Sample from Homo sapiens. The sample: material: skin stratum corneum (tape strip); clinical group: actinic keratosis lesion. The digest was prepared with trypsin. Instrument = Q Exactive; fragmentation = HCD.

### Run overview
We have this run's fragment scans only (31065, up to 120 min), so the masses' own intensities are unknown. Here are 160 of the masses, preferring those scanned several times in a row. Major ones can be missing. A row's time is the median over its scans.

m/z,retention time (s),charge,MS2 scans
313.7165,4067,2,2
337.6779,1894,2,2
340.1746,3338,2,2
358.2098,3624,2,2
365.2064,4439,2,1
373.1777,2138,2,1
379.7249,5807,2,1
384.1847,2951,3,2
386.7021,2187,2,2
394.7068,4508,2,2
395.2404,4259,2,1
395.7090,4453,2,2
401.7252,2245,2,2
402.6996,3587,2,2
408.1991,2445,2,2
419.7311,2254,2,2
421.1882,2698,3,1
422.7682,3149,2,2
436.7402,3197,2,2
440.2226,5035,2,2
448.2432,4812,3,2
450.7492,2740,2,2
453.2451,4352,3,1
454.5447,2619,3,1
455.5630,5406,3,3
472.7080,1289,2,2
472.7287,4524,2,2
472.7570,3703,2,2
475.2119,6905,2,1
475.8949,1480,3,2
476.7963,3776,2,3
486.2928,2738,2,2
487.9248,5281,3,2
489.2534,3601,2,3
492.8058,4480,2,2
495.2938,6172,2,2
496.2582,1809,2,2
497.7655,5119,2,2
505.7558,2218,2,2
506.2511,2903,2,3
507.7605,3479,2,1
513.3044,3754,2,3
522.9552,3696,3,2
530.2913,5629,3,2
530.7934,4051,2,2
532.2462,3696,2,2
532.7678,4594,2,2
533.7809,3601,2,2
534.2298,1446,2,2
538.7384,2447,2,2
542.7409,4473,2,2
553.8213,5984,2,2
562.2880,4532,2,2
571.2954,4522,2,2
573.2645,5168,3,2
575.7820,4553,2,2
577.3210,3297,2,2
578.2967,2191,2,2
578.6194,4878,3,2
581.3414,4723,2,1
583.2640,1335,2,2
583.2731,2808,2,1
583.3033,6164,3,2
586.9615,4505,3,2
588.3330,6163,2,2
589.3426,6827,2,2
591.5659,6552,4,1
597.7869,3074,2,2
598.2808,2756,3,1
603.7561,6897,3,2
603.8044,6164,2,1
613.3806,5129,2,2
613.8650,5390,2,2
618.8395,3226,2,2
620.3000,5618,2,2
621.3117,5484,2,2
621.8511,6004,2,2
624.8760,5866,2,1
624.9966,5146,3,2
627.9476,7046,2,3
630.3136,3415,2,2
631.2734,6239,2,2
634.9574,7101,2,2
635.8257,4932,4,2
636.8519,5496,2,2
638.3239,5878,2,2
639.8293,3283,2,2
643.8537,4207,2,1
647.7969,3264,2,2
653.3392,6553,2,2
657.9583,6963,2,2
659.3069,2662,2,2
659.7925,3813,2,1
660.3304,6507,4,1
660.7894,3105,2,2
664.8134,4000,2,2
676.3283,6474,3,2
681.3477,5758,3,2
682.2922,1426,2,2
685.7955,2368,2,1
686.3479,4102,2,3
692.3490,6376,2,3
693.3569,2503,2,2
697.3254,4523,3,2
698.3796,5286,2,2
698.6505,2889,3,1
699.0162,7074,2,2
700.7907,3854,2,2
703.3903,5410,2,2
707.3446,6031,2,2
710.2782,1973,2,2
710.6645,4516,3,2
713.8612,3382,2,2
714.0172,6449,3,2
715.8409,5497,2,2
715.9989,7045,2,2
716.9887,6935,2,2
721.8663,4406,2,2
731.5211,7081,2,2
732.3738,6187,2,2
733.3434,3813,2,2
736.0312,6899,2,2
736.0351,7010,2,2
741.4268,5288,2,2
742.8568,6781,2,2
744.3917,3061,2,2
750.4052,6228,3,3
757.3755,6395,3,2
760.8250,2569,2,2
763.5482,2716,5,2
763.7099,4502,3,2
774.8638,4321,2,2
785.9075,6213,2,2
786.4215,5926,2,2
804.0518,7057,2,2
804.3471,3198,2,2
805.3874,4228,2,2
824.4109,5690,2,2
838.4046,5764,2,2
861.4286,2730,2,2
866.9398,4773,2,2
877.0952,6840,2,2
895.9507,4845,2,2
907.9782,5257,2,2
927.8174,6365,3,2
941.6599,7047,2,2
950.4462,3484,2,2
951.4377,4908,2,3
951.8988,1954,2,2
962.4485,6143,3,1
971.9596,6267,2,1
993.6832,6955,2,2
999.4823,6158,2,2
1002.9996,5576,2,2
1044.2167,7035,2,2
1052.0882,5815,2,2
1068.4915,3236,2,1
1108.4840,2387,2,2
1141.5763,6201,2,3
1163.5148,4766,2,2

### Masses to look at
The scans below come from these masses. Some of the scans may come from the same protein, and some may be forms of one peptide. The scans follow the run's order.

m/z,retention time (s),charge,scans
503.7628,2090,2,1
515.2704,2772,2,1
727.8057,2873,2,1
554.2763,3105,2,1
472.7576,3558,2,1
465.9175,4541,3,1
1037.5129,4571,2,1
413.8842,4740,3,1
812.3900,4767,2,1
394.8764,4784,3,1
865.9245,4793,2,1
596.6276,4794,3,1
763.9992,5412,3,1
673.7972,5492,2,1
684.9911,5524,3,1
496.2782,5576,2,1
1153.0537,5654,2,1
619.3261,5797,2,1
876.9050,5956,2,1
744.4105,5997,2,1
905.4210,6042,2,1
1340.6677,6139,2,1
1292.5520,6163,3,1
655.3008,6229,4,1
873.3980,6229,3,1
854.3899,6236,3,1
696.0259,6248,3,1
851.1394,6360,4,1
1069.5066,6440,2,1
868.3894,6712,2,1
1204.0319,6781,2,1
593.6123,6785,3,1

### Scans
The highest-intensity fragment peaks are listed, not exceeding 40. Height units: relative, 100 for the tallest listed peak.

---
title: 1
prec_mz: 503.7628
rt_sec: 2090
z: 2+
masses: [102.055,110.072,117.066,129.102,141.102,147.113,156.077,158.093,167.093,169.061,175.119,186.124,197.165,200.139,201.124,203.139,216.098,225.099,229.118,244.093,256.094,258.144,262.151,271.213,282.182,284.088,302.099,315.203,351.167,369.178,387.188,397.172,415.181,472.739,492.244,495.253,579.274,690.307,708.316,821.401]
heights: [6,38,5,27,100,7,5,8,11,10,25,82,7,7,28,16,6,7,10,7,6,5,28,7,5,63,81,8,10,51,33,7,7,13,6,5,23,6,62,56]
Interpretation: [Carbamidomethyl]-KLESTESR
Match probability: 0.85
Fragment annotation: 102.06: immonium E, 158.09: y1-NH3, 175.12: y1, 186.12: b1, 258.14: b4 2+, 262.15: y2, 271.21: a2, 282.18: b2-NH3, 492.24: y4, 495.25: precursor-NH3 2+, 579.27: y5, 690.31: y6-H2O, 708.32: y6, 821.40: y7

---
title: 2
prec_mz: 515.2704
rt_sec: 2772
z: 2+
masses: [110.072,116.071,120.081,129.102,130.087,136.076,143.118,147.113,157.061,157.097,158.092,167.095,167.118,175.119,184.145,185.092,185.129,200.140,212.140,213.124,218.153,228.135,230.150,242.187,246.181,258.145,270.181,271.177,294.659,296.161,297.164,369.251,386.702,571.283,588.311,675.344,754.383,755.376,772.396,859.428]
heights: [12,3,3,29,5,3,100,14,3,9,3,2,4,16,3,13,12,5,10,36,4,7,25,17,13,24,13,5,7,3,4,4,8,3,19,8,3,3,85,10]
Interpretation: [Carbamidomethyl]-LSPSPTSQR
Match probability: 0.85
Fragment annotation: 143.12: a1, 157.10: internal SP-CO, 158.09: y1-NH3, 175.12: y1, 185.09: internal SP, 230.15: a2, 258.15: b2, 294.66: y5 2+, 386.70: y7 2+, 571.28: y5-NH3, 588.31: y5, 675.34: y6, 754.38: y7-H2O, 755.38: y7-NH3, 772.40: y7, 859.43: y8

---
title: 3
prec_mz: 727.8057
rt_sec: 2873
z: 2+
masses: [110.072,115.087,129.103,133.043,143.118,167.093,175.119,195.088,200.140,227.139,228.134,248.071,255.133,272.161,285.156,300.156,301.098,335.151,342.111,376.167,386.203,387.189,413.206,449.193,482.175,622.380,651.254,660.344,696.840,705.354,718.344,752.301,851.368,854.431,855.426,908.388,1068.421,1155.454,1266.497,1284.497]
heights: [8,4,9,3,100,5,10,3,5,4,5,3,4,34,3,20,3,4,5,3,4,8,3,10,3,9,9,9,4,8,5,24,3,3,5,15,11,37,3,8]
Interpretation: [Carbamidomethyl]-LESC[Carbamidomethyl]GVTSDNC[Carbamidomethyl]R
Match probability: 0.80
Fragment annotation: 133.04: immonium C(cam), 143.12: a1, 175.12: y1, 248.07: internal SC[Carbamidomethyl], 272.16: a2, 300.16: b2, 335.15: y2, 387.19: b3, 449.19: y3, 651.25: y5, 752.30: y6, 851.37: y7, 908.39: y8, 1068.42: y9, 1155.45: y10, 1284.50: y11

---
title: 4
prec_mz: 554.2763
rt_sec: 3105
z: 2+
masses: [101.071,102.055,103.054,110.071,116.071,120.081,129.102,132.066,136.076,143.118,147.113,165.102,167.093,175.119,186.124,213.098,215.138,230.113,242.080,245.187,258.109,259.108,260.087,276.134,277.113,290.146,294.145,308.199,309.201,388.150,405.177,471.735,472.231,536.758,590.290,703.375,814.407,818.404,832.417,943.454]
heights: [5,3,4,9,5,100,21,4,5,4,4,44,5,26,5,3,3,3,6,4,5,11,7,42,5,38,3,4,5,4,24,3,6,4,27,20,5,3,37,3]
Interpretation: FQEIGKDDR
Match probability: 0.99
Fragment annotation: 101.07: immonium Q, 102.06: immonium E, 120.08: immonium F, 175.12: y1, 186.12: internal GK, 230.11: internal QE-CO, 258.11: internal QE, 259.11: b2-NH3, 276.13: b2, 290.15: y2, 388.15: b3-NH3, 405.18: b3, 471.74: y8-H2O 2+, 472.23: y8-NH3 2+, 590.29: y5, 703.38: b6, 814.41: y7-H2O, 818.40: b7, 832.42: y7, 943.45: y8-NH3

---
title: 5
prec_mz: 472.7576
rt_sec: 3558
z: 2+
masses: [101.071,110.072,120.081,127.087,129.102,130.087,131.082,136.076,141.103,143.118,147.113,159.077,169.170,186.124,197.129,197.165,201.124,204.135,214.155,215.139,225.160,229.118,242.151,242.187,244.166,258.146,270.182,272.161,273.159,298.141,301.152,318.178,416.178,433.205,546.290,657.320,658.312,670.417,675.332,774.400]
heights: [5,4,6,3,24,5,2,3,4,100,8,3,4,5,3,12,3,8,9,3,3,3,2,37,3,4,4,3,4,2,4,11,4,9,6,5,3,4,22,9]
Interpretation: [Carbamidomethyl]-LVEIDNGK
Match probability: 0.85
Fragment annotation: 129.10: y1-H2O, 130.09: y1-NH3, 143.12: a1, 147.11: y1, 186.12: y2-H2O, 201.12: internal VE-CO, 204.14: y2, 229.12: internal VE, 242.19: a2, 270.18: b2, 301.15: y3-NH3, 318.18: y3, 416.18: y4-NH3, 433.21: y4, 546.29: y5, 657.32: y6-H2O, 658.31: y6-NH3, 675.33: y6, 774.40: y7

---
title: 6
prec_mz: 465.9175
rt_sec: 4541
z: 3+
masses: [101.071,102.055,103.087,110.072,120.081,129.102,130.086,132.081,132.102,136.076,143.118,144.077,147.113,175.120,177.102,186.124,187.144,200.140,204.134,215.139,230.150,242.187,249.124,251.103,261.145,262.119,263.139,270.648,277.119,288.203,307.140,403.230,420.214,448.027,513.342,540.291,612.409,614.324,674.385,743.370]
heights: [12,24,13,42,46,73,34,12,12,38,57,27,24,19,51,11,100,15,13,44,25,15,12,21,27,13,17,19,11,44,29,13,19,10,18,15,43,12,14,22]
Interpretation: RTLE[Carbamidomethyl]GELHDLR
Match probability: 0.30
Could also be: [Carbamidomethyl]-RTLEGELHDLR (prob. 0.25)
The fragments leave the site open.
Fragment annotation for the leading candidate: 102.06: immonium E, 110.07: immonium H, 175.12: y1, 186.12: b3 2+, 270.65: y4 2+, 288.20: y2, 403.23: y3, 540.29: y4, 614.32: b5, 743.37: b6

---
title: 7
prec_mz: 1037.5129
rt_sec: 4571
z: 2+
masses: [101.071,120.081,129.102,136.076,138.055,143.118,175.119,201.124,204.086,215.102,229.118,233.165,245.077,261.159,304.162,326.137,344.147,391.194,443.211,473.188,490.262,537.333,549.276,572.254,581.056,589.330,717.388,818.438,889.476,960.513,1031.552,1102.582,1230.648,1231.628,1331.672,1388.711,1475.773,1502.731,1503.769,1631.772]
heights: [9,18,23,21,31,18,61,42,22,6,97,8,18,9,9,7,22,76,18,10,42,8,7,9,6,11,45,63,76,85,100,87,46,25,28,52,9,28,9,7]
Interpretation: VEVDENGTQAAAATGAVVSER
Match probability: 0.98
Fragment annotation: 101.07: immonium Q, 175.12: y1, 201.12: a2, 215.10: internal VD, 229.12: b2, 245.08: internal DE, 304.16: y2, 326.14: internal EVD-H2O, 344.15: internal EVD, 391.19: y3, 443.21: b4, 473.19: internal EVDE, 490.26: y4, 572.25: b5, 589.33: y5, 717.39: y7, 818.44: y8, 889.48: y9, 960.51: y10, 1031.55: y11, 1102.58: y12, 1230.65: y13, 1331.67: y14, 1388.71: y15, 1502.73: y16, 1631.77: y17

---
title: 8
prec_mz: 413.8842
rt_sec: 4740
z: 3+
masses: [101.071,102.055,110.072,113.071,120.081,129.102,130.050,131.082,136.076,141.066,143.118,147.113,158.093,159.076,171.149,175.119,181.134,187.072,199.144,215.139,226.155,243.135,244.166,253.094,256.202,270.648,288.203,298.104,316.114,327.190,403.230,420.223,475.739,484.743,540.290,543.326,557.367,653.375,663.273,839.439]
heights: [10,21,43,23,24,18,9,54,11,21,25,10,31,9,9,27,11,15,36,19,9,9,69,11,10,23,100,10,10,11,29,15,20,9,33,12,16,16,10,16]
Interpretation: [Carbamidomethyl]-TLEGELHDLR
Match probability: 0.90
Fragment annotation: 102.06: immonium E, 110.07: immonium H, 131.08: a1, 158.09: y1-NH3, 159.08: b1, 175.12: y1, 187.07: internal EG, 215.14: internal LE-CO, 243.14: internal LE, 244.17: a2, 253.09: internal HD, 270.65: y4 2+, 288.20: y2, 298.10: internal EGE-H2O, 316.11: internal EGE, 327.19: y5 2+, 403.23: y3, 420.22: y7 2+, 475.74: y8-H2O 2+, 484.74: y8 2+, 540.29: y4, 653.38: y5, 839.44: y7

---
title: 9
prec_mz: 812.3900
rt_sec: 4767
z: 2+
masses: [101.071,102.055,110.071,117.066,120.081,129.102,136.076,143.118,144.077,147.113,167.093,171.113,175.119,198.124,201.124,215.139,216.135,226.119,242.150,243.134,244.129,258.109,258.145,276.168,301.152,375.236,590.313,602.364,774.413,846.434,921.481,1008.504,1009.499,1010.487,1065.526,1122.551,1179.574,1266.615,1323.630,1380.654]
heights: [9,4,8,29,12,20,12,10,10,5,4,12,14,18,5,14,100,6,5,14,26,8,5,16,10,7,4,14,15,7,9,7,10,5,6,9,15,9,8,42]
Interpretation: [Carbamidomethyl]-SVGGSGGGSFGDNLVTR
Match probability: 0.60
Fragment annotation: 117.07: a1, 120.08: immonium F, 175.12: y1, 201.12: internal VT, 216.14: a2, 226.12: b2-H2O, 244.13: b2, 276.17: y2, 301.15: b3, 375.24: y3, 602.36: y5, 774.41: y7, 921.48: y8, 1008.50: y9, 1065.53: y10, 1122.55: y11, 1179.57: y12, 1266.62: y13, 1323.63: y14, 1380.65: y15

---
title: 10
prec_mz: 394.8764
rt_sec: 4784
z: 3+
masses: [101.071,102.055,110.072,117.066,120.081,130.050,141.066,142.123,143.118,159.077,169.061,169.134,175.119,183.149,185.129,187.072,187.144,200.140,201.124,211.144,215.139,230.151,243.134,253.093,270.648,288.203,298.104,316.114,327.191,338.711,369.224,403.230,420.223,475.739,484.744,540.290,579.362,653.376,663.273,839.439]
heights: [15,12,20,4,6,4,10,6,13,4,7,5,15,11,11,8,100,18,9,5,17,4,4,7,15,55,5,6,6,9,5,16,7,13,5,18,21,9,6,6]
Compared with scan 8, the neutral mass is about 57.02 Da lighter. Shared peaks include scan 8's y3, y4, y4 2+, y5, y5 2+, y7, y7 2+ and y8 2+.
Interpretation: TLEGELHDLR
Match probability: 0.99
Fragment annotation: 102.06: immonium E, 110.07: immonium H, 159.08: internal EG-CO, 169.06: internal EG-H2O, 175.12: y1, 187.07: internal EG, 187.14: a2, 215.14: b2, 243.13: internal LE, 253.09: internal HD, 270.65: y4 2+, 288.20: y2, 298.10: internal EGE-H2O, 316.11: internal EGE, 327.19: y5 2+, 403.23: y3, 420.22: y7 2+, 475.74: y8-H2O 2+, 484.74: y8 2+, 540.29: y4, 653.38: y5, 839.44: y7

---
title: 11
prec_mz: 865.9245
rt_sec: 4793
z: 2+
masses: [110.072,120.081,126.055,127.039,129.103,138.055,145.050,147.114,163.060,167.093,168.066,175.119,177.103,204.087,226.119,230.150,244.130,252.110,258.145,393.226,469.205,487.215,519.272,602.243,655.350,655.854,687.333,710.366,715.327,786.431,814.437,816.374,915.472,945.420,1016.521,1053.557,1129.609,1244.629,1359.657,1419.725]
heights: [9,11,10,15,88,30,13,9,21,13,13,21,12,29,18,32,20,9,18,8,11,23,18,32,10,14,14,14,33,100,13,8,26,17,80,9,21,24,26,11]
Interpretation: AGDKDDITEPAVC[Carbamidomethyl]ALR
Match probability: 0.99
Fragment annotation: 175.12: y1, 244.13: internal DK, 469.21: b5-H2O, 487.22: b5, 519.27: y4, 602.24: b6, 687.33: a7, 715.33: b7, 786.43: y7, 816.37: b8, 915.47: y8, 945.42: b9, 1016.52: y9, 1129.61: y10, 1244.63: y11, 1359.66: y12

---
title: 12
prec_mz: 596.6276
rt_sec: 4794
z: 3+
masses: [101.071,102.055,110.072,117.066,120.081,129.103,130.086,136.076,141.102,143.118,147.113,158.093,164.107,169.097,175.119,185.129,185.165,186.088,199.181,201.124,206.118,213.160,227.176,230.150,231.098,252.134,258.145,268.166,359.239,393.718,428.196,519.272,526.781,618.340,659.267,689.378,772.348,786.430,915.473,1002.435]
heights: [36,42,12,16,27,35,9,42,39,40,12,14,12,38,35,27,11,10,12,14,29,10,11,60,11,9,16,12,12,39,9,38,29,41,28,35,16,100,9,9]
Against scan 11, the neutral mass is about 57.03 Da heavier. Recurring here: that scan's y1, y4, y7 and y8. Shifted by that mass: scan 11's b6 to 659.27, b7 to 772.35, b9 to 1002.44.
Interpretation: [Carbamidomethyl]-AGDKDDITEPAVC[Carbamidomethyl]ALR
Match probability: 0.70
Fragment annotation: 101.07: a1, 102.06: immonium E, 141.10: internal PA-CO, 158.09: a2, 169.10: internal PA, 175.12: y1, 185.13: internal AL, 186.09: b2, 231.10: internal TE, 268.17: internal PAV, 359.24: y3, 393.72: y7 2+, 428.20: b8-H2O 2+, 519.27: y4, 618.34: y5, 659.27: b6, 689.38: y6, 772.35: b7, 786.43: y7, 915.47: y8, 1002.44: b9

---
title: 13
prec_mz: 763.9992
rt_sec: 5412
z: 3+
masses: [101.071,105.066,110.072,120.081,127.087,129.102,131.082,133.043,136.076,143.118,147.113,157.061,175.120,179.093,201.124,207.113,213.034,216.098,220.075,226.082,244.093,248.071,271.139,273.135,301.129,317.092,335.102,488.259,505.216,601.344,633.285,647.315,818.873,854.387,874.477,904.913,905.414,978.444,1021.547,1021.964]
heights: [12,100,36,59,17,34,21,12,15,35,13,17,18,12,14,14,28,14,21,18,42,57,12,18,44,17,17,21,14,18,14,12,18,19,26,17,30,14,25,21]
Interpretation: SC[Carbamidomethyl]SFTAAC[Carbamidomethyl]C[Carbamidomethyl]SHFSSVLAQNR
Match probability: 0.99
Fragment annotation: 101.07: immonium Q, 110.07: immonium H, 120.08: immonium F, 133.04: immonium C(cam), 175.12: y1, 220.08: a2, 248.07: b2, 317.09: b3-H2O, 335.10: b3, 488.26: y4, 601.34: y5, 818.87: y14 2+, 854.39: y15 2+, 874.48: y8, 904.91: y16 2+, 905.41: y16 2+ M+1, 978.44: y17 2+, 1021.55: y9, 1021.96: y18 2+

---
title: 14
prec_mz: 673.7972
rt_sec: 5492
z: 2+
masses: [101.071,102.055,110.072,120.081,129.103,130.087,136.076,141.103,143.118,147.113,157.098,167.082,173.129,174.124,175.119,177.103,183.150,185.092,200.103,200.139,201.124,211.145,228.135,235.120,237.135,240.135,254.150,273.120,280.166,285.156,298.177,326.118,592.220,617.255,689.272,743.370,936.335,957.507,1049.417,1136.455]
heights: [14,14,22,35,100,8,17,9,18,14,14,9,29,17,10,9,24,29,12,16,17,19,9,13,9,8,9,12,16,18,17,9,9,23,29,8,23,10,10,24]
Interpretation: LPSISC[Carbamidomethyl]PHEC[Carbamidomethyl]F
Match probability: 0.99
Fragment annotation: 102.06: immonium E, 110.07: immonium H, 120.08: immonium F, 183.15: a2, 211.15: b2, 280.17: b3-H2O, 298.18: b3, 326.12: y2, 592.22: y4, 617.26: y10 2+, 689.27: y5, 936.34: y7, 1049.42: y8, 1136.46: y9

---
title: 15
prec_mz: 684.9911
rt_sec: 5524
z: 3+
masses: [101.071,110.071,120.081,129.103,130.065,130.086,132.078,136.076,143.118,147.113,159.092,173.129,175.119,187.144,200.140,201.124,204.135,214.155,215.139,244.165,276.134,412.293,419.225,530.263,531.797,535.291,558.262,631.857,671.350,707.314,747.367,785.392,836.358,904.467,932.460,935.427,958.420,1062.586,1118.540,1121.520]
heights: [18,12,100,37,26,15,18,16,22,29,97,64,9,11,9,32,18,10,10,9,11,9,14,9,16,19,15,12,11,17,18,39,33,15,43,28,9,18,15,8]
Interpretation: [Carbamidomethyl]-SRQEINFWVEC[Carbamidomethyl]QSQGK
Match probability: 0.60
Could also be: SRQE[Carbamidomethyl]INFWVEC[Carbamidomethyl]QSQGK (prob. 0.05)
The fragments leave the site open.
Fragment annotation for the leading candidate: 101.07: immonium Q, 120.08: immonium F, 129.10: y1-H2O, 130.09: y1-NH3, 147.11: y1, 159.09: immonium W, 204.14: y2, 419.23: y4, 530.26: y5-NH3, 558.26: b4, 671.35: b5, 707.31: y6, 785.39: b6, 836.36: y7, 904.47: a7, 932.46: b7, 935.43: y8, 1118.54: b8

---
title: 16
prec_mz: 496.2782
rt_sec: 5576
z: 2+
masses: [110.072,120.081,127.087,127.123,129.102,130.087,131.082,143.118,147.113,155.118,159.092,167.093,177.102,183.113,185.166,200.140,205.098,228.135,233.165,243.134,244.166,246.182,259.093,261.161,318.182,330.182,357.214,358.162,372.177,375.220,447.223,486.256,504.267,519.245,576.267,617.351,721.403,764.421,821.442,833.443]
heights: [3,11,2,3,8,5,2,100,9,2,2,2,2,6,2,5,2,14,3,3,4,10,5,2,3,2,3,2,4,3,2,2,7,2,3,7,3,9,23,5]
Interpretation: [Carbamidomethyl]-IGFIEEVK
Match probability: 0.85
Fragment annotation: 120.08: immonium F, 129.10: y1-H2O, 130.09: y1-NH3, 143.12: a1, 147.11: y1, 177.10: internal GF-CO, 200.14: a2, 205.10: internal GF, 228.14: b2, 233.17: internal FI-CO, 243.13: internal IE, 246.18: y2, 259.09: internal EE, 261.16: internal FI, 318.18: internal GFI, 357.21: y3-H2O, 358.16: internal EEV, 372.18: internal IEE, 447.22: internal GFIE, 486.26: y4-H2O, 504.27: y4, 519.25: internal FIEE, 617.35: y5, 764.42: y6, 821.44: y7

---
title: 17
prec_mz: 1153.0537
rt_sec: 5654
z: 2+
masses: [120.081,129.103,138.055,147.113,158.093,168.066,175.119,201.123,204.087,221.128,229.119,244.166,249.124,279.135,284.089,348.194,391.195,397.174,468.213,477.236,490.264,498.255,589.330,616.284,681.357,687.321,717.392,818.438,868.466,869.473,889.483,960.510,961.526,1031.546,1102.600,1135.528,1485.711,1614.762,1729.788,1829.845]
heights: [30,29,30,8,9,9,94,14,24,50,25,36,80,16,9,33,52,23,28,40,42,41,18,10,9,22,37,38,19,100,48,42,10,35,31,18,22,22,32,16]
Interpretation: TFVEVDEN[Ammonia-loss]GTQAAAATGAVVSER
Match probability: 0.45
Could also be: TFVEVDENGTQ[Ammonia-loss]AAAATGAVVSER (prob. 0.25)
The fragments leave the site open.
Fragment annotation for the leading candidate: 120.08: immonium F, 158.09: y1-NH3, 175.12: y1, 201.12: internal VE-CO, 221.13: a2, 229.12: internal VE, 249.12: b2, 284.09: internal EN[Ammonia-loss]G, 348.19: b3, 391.20: y3, 477.24: b4, 490.26: y4, 589.33: y5, 717.39: y7, 818.44: y8, 889.48: y9, 960.51: y10, 1031.55: y11, 1102.60: y12, 1485.71: y16, 1614.76: y17, 1729.79: y18

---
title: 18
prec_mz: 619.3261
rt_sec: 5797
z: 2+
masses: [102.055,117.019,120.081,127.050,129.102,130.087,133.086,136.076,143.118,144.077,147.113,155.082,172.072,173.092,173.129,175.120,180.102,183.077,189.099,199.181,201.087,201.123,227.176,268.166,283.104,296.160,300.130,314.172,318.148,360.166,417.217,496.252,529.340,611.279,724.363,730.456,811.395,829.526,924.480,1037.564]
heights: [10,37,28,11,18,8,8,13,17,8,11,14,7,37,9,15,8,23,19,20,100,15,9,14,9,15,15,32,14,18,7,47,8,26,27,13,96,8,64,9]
Interpretation: EAILSLDTGYR
Match probability: 0.99
Fragment annotation: 102.06: a1, 136.08: immonium Y, 173.09: a2, 173.13: internal LS-CO, 175.12: y1, 183.08: b2-H2O, 199.18: internal IL-CO, 201.09: b2, 201.12: internal LS, 227.18: internal IL, 296.16: b3-H2O, 314.17: b3, 496.25: y4, 611.28: y5, 724.36: y6, 811.40: y7, 924.48: y8, 1037.56: y9

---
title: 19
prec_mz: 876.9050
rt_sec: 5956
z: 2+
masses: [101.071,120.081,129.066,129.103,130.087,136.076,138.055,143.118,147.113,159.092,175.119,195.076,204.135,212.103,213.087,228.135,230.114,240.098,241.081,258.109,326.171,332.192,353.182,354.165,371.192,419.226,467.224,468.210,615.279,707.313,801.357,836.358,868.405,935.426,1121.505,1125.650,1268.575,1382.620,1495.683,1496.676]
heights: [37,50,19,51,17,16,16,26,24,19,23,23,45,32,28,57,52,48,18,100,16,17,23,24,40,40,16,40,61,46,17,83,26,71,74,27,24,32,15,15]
Interpretation: QEINFWVEC[Carbamidomethyl]QSQGK
Match probability: 0.99
Fragment annotation: 101.07: a1, 120.08: immonium F, 129.10: y1-H2O, 130.09: y1-NH3, 147.11: y1, 159.09: immonium W, 204.14: y2, 228.14: internal IN, 230.11: a2, 240.10: b2-H2O, 241.08: b2-NH3, 258.11: b2, 332.19: y3, 353.18: b3-H2O, 354.17: b3-NH3, 371.19: b3, 419.23: y4, 467.22: b4-H2O, 615.28: b5-NH3, 707.31: y6, 801.36: b6-NH3, 836.36: y7, 935.43: y8, 1121.51: y9, 1268.58: y10, 1382.62: y11

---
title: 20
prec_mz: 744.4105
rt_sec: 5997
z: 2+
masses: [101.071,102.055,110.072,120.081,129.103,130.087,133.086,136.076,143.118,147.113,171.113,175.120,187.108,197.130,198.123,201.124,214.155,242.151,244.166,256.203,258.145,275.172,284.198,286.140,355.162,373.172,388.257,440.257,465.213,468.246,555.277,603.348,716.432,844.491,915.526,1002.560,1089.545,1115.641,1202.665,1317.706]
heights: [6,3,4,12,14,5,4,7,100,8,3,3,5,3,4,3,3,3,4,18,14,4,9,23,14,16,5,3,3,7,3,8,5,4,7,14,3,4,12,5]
Interpretation: [Carbamidomethyl]-IDSLSAQLSQLQK
Match probability: 0.85
Fragment annotation: 101.07: immonium Q, 129.10: y1-H2O, 130.09: y1-NH3, 143.12: a1, 147.11: y1, 171.11: b1, 201.12: internal SL, 214.16: internal QL-CO, 242.15: internal QL, 258.15: a2, 275.17: y2, 286.14: b2, 355.16: b3-H2O, 373.17: b3, 388.26: y3, 468.25: b4-H2O, 555.28: b5-H2O, 603.35: y5, 716.43: y6, 844.49: y7, 915.53: y8, 1002.56: y9, 1115.64: y10, 1317.71: y12

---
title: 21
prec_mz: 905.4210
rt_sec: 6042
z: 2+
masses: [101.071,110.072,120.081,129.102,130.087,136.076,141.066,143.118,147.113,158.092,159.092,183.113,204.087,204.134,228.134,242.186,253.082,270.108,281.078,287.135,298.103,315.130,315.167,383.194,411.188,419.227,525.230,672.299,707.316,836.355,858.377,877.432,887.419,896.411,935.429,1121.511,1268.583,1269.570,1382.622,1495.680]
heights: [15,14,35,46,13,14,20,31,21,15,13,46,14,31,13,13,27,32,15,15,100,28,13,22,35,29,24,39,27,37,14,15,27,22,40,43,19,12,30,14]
Compared with scan 19, this peptide measures about 57.03 Da heavier. The peaks in common include scan 19's y2, y4, y6, y7, y8, y9, y10 and y11.
Interpretation: QE[Carbamidomethyl]INFWVEC[Carbamidomethyl]QSQGK
Match probability: 0.70
Fragment annotation: 101.07: a1, 120.08: immonium F, 129.10: y1-H2O, 130.09: y1-NH3, 147.11: y1, 159.09: immonium W, 204.13: y2, 228.13: internal IN, 287.14: a2, 298.10: b2-NH3, 315.13: b2, 315.17: y3-NH3, 411.19: b3-NH3, 419.23: y4, 525.23: b4-NH3, 672.30: b5-NH3, 707.32: y6, 836.36: y7, 858.38: b6-NH3, 896.41: precursor-H2O 2+, 935.43: y8, 1121.51: y9, 1268.58: y10, 1382.62: y11

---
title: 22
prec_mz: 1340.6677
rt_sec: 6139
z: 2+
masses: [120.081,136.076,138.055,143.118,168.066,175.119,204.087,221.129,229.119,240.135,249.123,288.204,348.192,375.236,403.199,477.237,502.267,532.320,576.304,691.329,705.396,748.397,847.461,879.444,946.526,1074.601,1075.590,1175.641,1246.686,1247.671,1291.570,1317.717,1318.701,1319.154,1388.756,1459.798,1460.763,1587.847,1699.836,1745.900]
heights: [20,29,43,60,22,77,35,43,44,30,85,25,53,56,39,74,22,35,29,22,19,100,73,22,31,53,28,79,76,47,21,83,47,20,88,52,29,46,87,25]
Interpretation: TFVEVDEN[Deamidated]GTQAAAATGAVVSERSLR via the M+1 peak
Match probability: 0.70
Could also be: TFVEVDENGTQ[Deamidated]AAAATGAVVSERSLR via the M+1 peak (prob. 0.15)
Fragment annotation for the leading candidate: 120.08: immonium F, 175.12: y1, 221.13: a2, 249.12: b2, 288.20: y2, 348.19: b3, 375.24: y3, 477.24: b4, 576.30: b5, 691.33: b6

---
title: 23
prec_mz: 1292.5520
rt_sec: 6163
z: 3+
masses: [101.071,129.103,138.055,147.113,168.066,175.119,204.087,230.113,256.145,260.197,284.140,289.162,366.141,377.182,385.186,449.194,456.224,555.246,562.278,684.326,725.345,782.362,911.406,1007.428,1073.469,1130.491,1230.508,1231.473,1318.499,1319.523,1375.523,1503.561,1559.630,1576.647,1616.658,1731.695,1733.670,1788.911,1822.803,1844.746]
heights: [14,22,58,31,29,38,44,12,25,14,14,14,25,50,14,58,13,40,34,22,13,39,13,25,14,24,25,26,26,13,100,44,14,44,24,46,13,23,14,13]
Interpretation: TC[Carbamidomethyl]HRPSC[Carbamidomethyl]TTEGTTSPWTAIDLQGSC[Carbamidomethyl]C[Carbamidomethyl]EGYLC[Carbamidomethyl]NR
Match probability: 0.99
Fragment annotation: 101.07: immonium Q, 175.12: y1, 256.15: internal PW-CO, 284.14: internal PW, 289.16: y2, 385.19: internal PWT, 449.19: y3, 456.22: internal PWTA, 555.25: b4, 562.28: y4, 725.35: y5, 782.36: y6, 911.41: y7, 1007.43: b18-H2O 2+, 1130.49: b20 2+, 1230.51: b10, 1231.47: y9, 1318.50: y10, 1375.52: y11, 1503.56: y12, 1559.63: b14-NH3, 1576.65: b14, 1616.66: y13, 1731.70: y14

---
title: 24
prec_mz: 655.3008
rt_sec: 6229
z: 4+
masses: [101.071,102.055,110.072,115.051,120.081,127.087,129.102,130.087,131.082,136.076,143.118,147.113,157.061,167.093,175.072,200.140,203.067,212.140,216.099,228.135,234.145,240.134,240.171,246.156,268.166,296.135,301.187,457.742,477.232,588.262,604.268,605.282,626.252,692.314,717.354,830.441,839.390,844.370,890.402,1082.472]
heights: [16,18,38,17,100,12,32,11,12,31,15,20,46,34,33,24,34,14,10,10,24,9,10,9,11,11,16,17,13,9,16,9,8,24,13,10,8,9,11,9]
Interpretation: no peptide assigned

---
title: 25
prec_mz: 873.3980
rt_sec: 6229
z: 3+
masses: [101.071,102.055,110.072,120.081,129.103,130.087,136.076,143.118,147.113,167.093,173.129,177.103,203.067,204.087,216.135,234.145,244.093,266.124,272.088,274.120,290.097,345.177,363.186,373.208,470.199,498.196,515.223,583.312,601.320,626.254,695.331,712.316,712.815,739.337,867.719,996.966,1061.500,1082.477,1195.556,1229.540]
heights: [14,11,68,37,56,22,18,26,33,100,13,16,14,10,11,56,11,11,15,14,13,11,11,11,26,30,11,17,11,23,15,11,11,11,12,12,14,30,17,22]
Interpretation: SDSAHQIDEVLH[Carbamidomethyl]FNEFSQNESK
Match probability: 0.90
Fragment annotation: 101.07: immonium Q, 102.06: immonium E, 110.07: immonium H, 120.08: immonium F, 129.10: y1-H2O, 130.09: y1-NH3, 147.11: y1, 203.07: b2, 216.14: y2-H2O, 234.15: y2, 244.09: internal NE, 266.12: internal HQ, 272.09: b3-H2O, 290.10: b3, 345.18: y3-H2O, 363.19: y3, 470.20: a5, 498.20: b5, 626.25: b6, 695.33: b12 2+, 712.32: y11 2+, 712.82: y11 2+ M+1, 739.34: b7, 867.72: precursor-NH3 3+, 996.97: y16 2+, 1082.48: b10, 1195.56: b11, 1229.54: y10

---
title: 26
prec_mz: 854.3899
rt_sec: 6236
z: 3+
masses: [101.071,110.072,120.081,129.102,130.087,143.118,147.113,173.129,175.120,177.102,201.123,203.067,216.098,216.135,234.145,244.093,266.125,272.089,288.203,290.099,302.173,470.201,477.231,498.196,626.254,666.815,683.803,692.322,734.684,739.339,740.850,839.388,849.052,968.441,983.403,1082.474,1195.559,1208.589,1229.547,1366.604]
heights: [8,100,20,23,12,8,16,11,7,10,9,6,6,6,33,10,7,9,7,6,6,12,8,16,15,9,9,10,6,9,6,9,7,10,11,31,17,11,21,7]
Against scan 25, this peptide measures about 57.02 Da lighter. The peaks in common include that scan's b5, b6, b7, b10, b11, y1, y2 and y10. Shifted by that mass, divided by the ion's charge: that scan's b12 2+ to 666.82, y11 2+ to 683.80.
Interpretation: SDSAHQIDEVLHFNEFSQNESK
Match probability: 0.99
Fragment annotation: 101.07: immonium Q, 110.07: immonium H, 120.08: immonium F, 129.10: y1-H2O, 130.09: y1-NH3, 147.11: y1, 203.07: b2, 216.10: internal SQ, 216.14: y2-H2O, 234.15: y2, 244.09: internal NE, 266.13: internal HQ, 272.09: b3-H2O, 290.10: b3, 470.20: a5, 477.23: y4, 498.20: b5, 626.25: b6, 666.82: b12 2+, 683.80: y11 2+, 692.32: y6, 739.34: b7, 839.39: y7, 968.44: y8, 983.40: b9, 1082.47: b10, 1195.56: b11, 1229.55: y10, 1366.60: y11

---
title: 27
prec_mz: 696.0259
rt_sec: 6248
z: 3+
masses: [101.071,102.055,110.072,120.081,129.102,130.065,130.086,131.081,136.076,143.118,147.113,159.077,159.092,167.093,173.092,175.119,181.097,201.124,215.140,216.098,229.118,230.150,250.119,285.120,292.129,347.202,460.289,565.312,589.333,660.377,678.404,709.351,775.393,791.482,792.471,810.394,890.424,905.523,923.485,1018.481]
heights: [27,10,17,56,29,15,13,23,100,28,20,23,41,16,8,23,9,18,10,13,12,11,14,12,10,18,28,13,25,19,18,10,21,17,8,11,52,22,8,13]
Interpretation: [Carbamidomethyl]-SAIVHLINYQDDAELATR
Match probability: 0.35
Could also be: SAIVH[Carbamidomethyl]LINYQDDAELATR (prob. 0.35)
The fragments leave the site open.
Fragment annotation for the leading candidate: 101.07: immonium Q, 102.06: immonium E, 110.07: immonium H, 136.08: immonium Y, 173.09: internal AT, 175.12: y1, 216.10: b2, 292.13: internal YQ, 347.20: y3, 460.29: y4, 565.31: b5, 589.33: y5, 660.38: y6, 678.40: b6, 775.39: y7, 791.48: b7, 890.42: y8, 905.52: b8, 1018.48: y9

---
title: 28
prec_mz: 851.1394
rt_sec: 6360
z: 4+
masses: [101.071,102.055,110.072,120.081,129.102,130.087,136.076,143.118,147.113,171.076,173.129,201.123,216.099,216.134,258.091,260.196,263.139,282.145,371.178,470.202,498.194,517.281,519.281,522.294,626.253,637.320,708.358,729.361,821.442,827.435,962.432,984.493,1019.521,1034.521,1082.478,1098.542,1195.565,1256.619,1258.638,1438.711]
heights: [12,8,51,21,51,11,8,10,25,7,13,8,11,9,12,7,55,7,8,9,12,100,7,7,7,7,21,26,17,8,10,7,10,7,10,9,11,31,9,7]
Interpretation: SDSAHQIDEVLHFN[Deamidated]EFSQNESKEPDPC[Carbamidomethyl]LK
Match probability: 0.30
Could also be: SDSAHQIDEVLHFNEFSQN[Deamidated]ESKEPDPC[Carbamidomethyl]LK (prob. 0.25); SDSAHQIDEVLHFNEFSQ[Deamidated]NESKEPDPC[Carbamidomethyl]LK (prob. 0.20); SDSAHQIDEVLHFNEFSQNESKEPDPC[Carbamidomethyl]LK via the M+1 peak (prob. 0.05)
Fragment annotation for the leading candidate: 101.07: immonium Q, 102.06: immonium E, 110.07: immonium H, 120.08: immonium F, 129.10: y1-H2O, 130.09: y1-NH3, 147.11: y1, 216.10: internal SQ, 216.13: internal SK, 258.09: internal PC[Carbamidomethyl], 260.20: y2, 371.18: internal PC[Carbamidomethyl]L, 470.20: a5, 498.19: b5, 517.28: y4, 626.25: b6, 729.36: y6, 962.43: b25 3+, 1082.48: b10, 1195.57: b11

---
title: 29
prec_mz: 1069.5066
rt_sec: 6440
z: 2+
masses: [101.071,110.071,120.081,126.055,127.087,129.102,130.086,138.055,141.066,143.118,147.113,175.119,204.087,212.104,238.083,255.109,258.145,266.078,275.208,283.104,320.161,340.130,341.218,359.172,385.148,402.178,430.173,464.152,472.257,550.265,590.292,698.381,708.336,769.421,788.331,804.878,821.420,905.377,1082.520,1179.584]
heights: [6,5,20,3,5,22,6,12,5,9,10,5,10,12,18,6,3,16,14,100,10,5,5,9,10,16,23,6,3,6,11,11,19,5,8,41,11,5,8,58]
Interpretation: no peptide assigned

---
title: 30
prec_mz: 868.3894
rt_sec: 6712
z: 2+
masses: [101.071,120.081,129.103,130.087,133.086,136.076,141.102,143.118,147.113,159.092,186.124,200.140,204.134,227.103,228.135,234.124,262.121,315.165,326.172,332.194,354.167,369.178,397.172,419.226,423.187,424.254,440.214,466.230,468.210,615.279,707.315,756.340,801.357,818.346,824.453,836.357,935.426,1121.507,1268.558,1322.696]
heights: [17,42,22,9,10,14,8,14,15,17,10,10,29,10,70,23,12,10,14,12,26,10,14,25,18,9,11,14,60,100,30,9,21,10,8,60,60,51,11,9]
Compared with scan 19, this peptide measures about 17.03 Da lighter. Recurring here: scan 19's y1, y2, y3, y4, y6, y7, y8 and y9. Shifted by that mass: scan 19's b3 to 354.17.
Interpretation: [Gln->pyro-Glu]-QEINFWVEC[Carbamidomethyl]QSQGK
Match probability: 0.99
Fragment annotation: 101.07: immonium Q, 120.08: immonium F, 129.10: y1-H2O, 130.09: y1-NH3, 147.11: y1, 159.09: immonium W, 186.12: y2-H2O, 200.14: internal IN-CO, 204.13: y2, 228.14: internal IN, 234.12: internal NF-CO, 262.12: internal NF, 315.17: y3-NH3, 326.17: a3, 332.19: y3, 354.17: b3, 419.23: y4, 440.21: a4, 468.21: b4, 615.28: b5, 707.32: y6, 801.36: b6, 818.35: y7-H2O, 836.36: y7, 935.43: y8, 1121.51: y9

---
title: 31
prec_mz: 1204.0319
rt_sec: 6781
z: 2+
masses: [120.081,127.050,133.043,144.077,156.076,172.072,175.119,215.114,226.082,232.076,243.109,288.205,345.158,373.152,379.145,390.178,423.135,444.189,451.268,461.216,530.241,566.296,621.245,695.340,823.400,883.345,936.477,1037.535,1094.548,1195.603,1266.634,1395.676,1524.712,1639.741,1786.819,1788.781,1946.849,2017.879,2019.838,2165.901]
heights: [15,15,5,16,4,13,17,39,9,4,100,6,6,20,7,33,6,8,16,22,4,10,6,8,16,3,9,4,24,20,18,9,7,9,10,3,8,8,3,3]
Interpretation: [Carbamidomethyl]-NAFAC[Carbamidomethyl]FDEEATGTIQEDYLR
Match probability: 0.85
Fragment annotation: 120.08: immonium F, 133.04: immonium C(cam), 144.08: a1, 172.07: b1, 175.12: y1, 215.11: a2, 226.08: b2-NH3, 232.08: internal AC[Carbamidomethyl], 243.11: b2, 288.21: y2, 373.15: b3-NH3, 379.15: internal FAC[Carbamidomethyl], 390.18: b3, 423.14: internal C[Carbamidomethyl]FD, 444.19: b4-NH3, 451.27: y3, 461.22: b4, 566.30: y4, 621.25: b5, 695.34: y5, 823.40: y6, 883.35: b7, 936.48: y7, 1037.54: y8, 1094.55: y9, 1195.60: y10, 1266.63: y11, 1395.68: y12, 1524.71: y13, 1639.74: y14, 1786.82: y15, 1946.85: y16, 2017.88: y17

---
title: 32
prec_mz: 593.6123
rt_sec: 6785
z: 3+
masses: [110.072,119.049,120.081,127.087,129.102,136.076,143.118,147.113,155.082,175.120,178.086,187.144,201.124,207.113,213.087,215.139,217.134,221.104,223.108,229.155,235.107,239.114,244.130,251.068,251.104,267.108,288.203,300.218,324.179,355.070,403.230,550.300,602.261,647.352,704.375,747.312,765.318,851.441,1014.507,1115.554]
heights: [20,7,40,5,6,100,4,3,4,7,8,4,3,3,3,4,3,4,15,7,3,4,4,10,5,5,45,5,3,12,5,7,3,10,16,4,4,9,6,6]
Interpretation: YSFEHTYFGPFDLR
Match probability: 0.99
Fragment annotation: 110.07: immonium H, 120.08: immonium F, 127.09: internal GP-CO, 136.08: immonium Y, 155.08: internal GP, 175.12: y1, 207.11: internal SF-CO, 221.10: internal HT-H2O, 223.11: a2, 235.11: internal SF, 239.11: internal HT, 251.10: b2, 267.11: internal EH, 288.20: y2, 324.18: y5 2+, 403.23: y3, 550.30: y4, 647.35: y5, 704.38: y6, 747.31: b6-H2O, 765.32: b6, 851.44: y7, 1014.51: y8, 1115.55: y9

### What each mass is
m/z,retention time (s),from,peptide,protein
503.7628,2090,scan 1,[Carbamidomethyl]-KLESTESR,LMNA
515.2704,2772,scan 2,[Carbamidomethyl]-LSPSPTSQR,LMNA
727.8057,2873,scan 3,[Carbamidomethyl]-LESC[Carbamidomethyl]GVTSDNC[Carbamidomethyl]R (uncertain),"RNH1, if the peptide is right"
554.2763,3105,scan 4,FQEIGKDDR,SERPINB12
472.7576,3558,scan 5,[Carbamidomethyl]-LVEIDNGK,LMNA
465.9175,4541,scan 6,RTLE[Carbamidomethyl]GELHDLR (only a guess),"LMNA, if the peptide is right"
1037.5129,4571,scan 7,VEVDENGTQAAAATGAVVSER,SERPINB12
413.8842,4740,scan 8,[Carbamidomethyl]-TLEGELHDLR,LMNA
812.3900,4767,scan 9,[Carbamidomethyl]-SVGGSGGGSFGDNLVTR (uncertain),"LMNA, if the peptide is right"
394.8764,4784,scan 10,TLEGELHDLR,LMNA
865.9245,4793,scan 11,AGDKDDITEPAVC[Carbamidomethyl]ALR,JUP
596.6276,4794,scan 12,[Carbamidomethyl]-AGDKDDITEPAVC[Carbamidomethyl]ALR (uncertain),"JUP, if the peptide is right"
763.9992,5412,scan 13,SC[Carbamidomethyl]SFTAAC[Carbamidomethyl]C[Carbamidomethyl]SHFSSVLAQNR,RNH1
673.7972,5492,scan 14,LPSISC[Carbamidomethyl]PHEC[Carbamidomethyl]F,LYPD5
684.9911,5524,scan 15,[Carbamidomethyl]-SRQEINFWVEC[Carbamidomethyl]QSQGK (uncertain),"SERPINB12, if the peptide is right"
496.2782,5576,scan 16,[Carbamidomethyl]-IGFIEEVK,SERPINB12
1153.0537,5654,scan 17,TFVEVDEN[Ammonia-loss]GTQAAAATGAVVSER (only a guess),"SERPINB12, if the peptide is right"
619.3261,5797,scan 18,EAILSLDTGYR,LYPD5
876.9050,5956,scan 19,QEINFWVEC[Carbamidomethyl]QSQGK,SERPINB12
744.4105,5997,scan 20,[Carbamidomethyl]-IDSLSAQLSQLQK,LMNA
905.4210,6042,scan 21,QE[Carbamidomethyl]INFWVEC[Carbamidomethyl]QSQGK (uncertain),"SERPINB12, if the peptide is right"
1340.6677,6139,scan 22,TFVEVDEN[Deamidated]GTQAAAATGAVVSERSLR via the M+1 peak (uncertain),SERPINB12
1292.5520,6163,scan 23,TC[Carbamidomethyl]HRPSC[Carbamidomethyl]TTEGTTSPWTAIDLQGSC[Carbamidomethyl]C[Carbamidomethyl]EGYLC[Carbamidomethyl]NR,LYPD5
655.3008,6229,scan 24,no label,-
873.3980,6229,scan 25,SDSAHQIDEVLH[Carbamidomethyl]FNEFSQNESK,SERPINB12
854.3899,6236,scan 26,SDSAHQIDEVLHFNEFSQNESK,SERPINB12
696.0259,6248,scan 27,[Carbamidomethyl]-SAIVHLINYQDDAELATR (only a guess),"JUP, if the peptide is right"
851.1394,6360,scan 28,SDSAHQIDEVLHFN[Deamidated]EFSQNESKEPDPC[Carbamidomethyl]LK (modification uncertain),SERPINB12
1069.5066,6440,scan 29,no label,-
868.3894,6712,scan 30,[Gln->pyro-Glu]-QEINFWVEC[Carbamidomethyl]QSQGK,SERPINB12
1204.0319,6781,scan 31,[Carbamidomethyl]-NAFAC[Carbamidomethyl]FDEEATGTIQEDYLR,MYL12A (or a close relative)
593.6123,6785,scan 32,YSFEHTYFGPFDLR,LYPD5

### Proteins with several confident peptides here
- Scans 1, 2, 5, 8, 10 and 20: 5 peptides of Prelamin-A/C (LMNA, P02545). These scans cover residues 157-166, 226-233, 299-311, 389-397 and 420-427 of its 664 residues. Scans 6 and 9 may belong here too.
- Scans 4, 7, 16, 19, 22, 25, 26, 28 and 30: 7 peptides of Serpin B12 (SERPINB12, Q96P63). These scans cover residues 16-24, 48-76, 156-169, 232-239 and 348-373 of its 405 residues. Scans 15, 17 and 21 may belong here too.
- Scans 14, 18, 23 and 32: 4 peptides of Ly6/PLAUR domain-containing protein 5 (LYPD5, Q6UWN5). These scans cover residues 29-42, 46-67 and 183-215 of its 251 residues.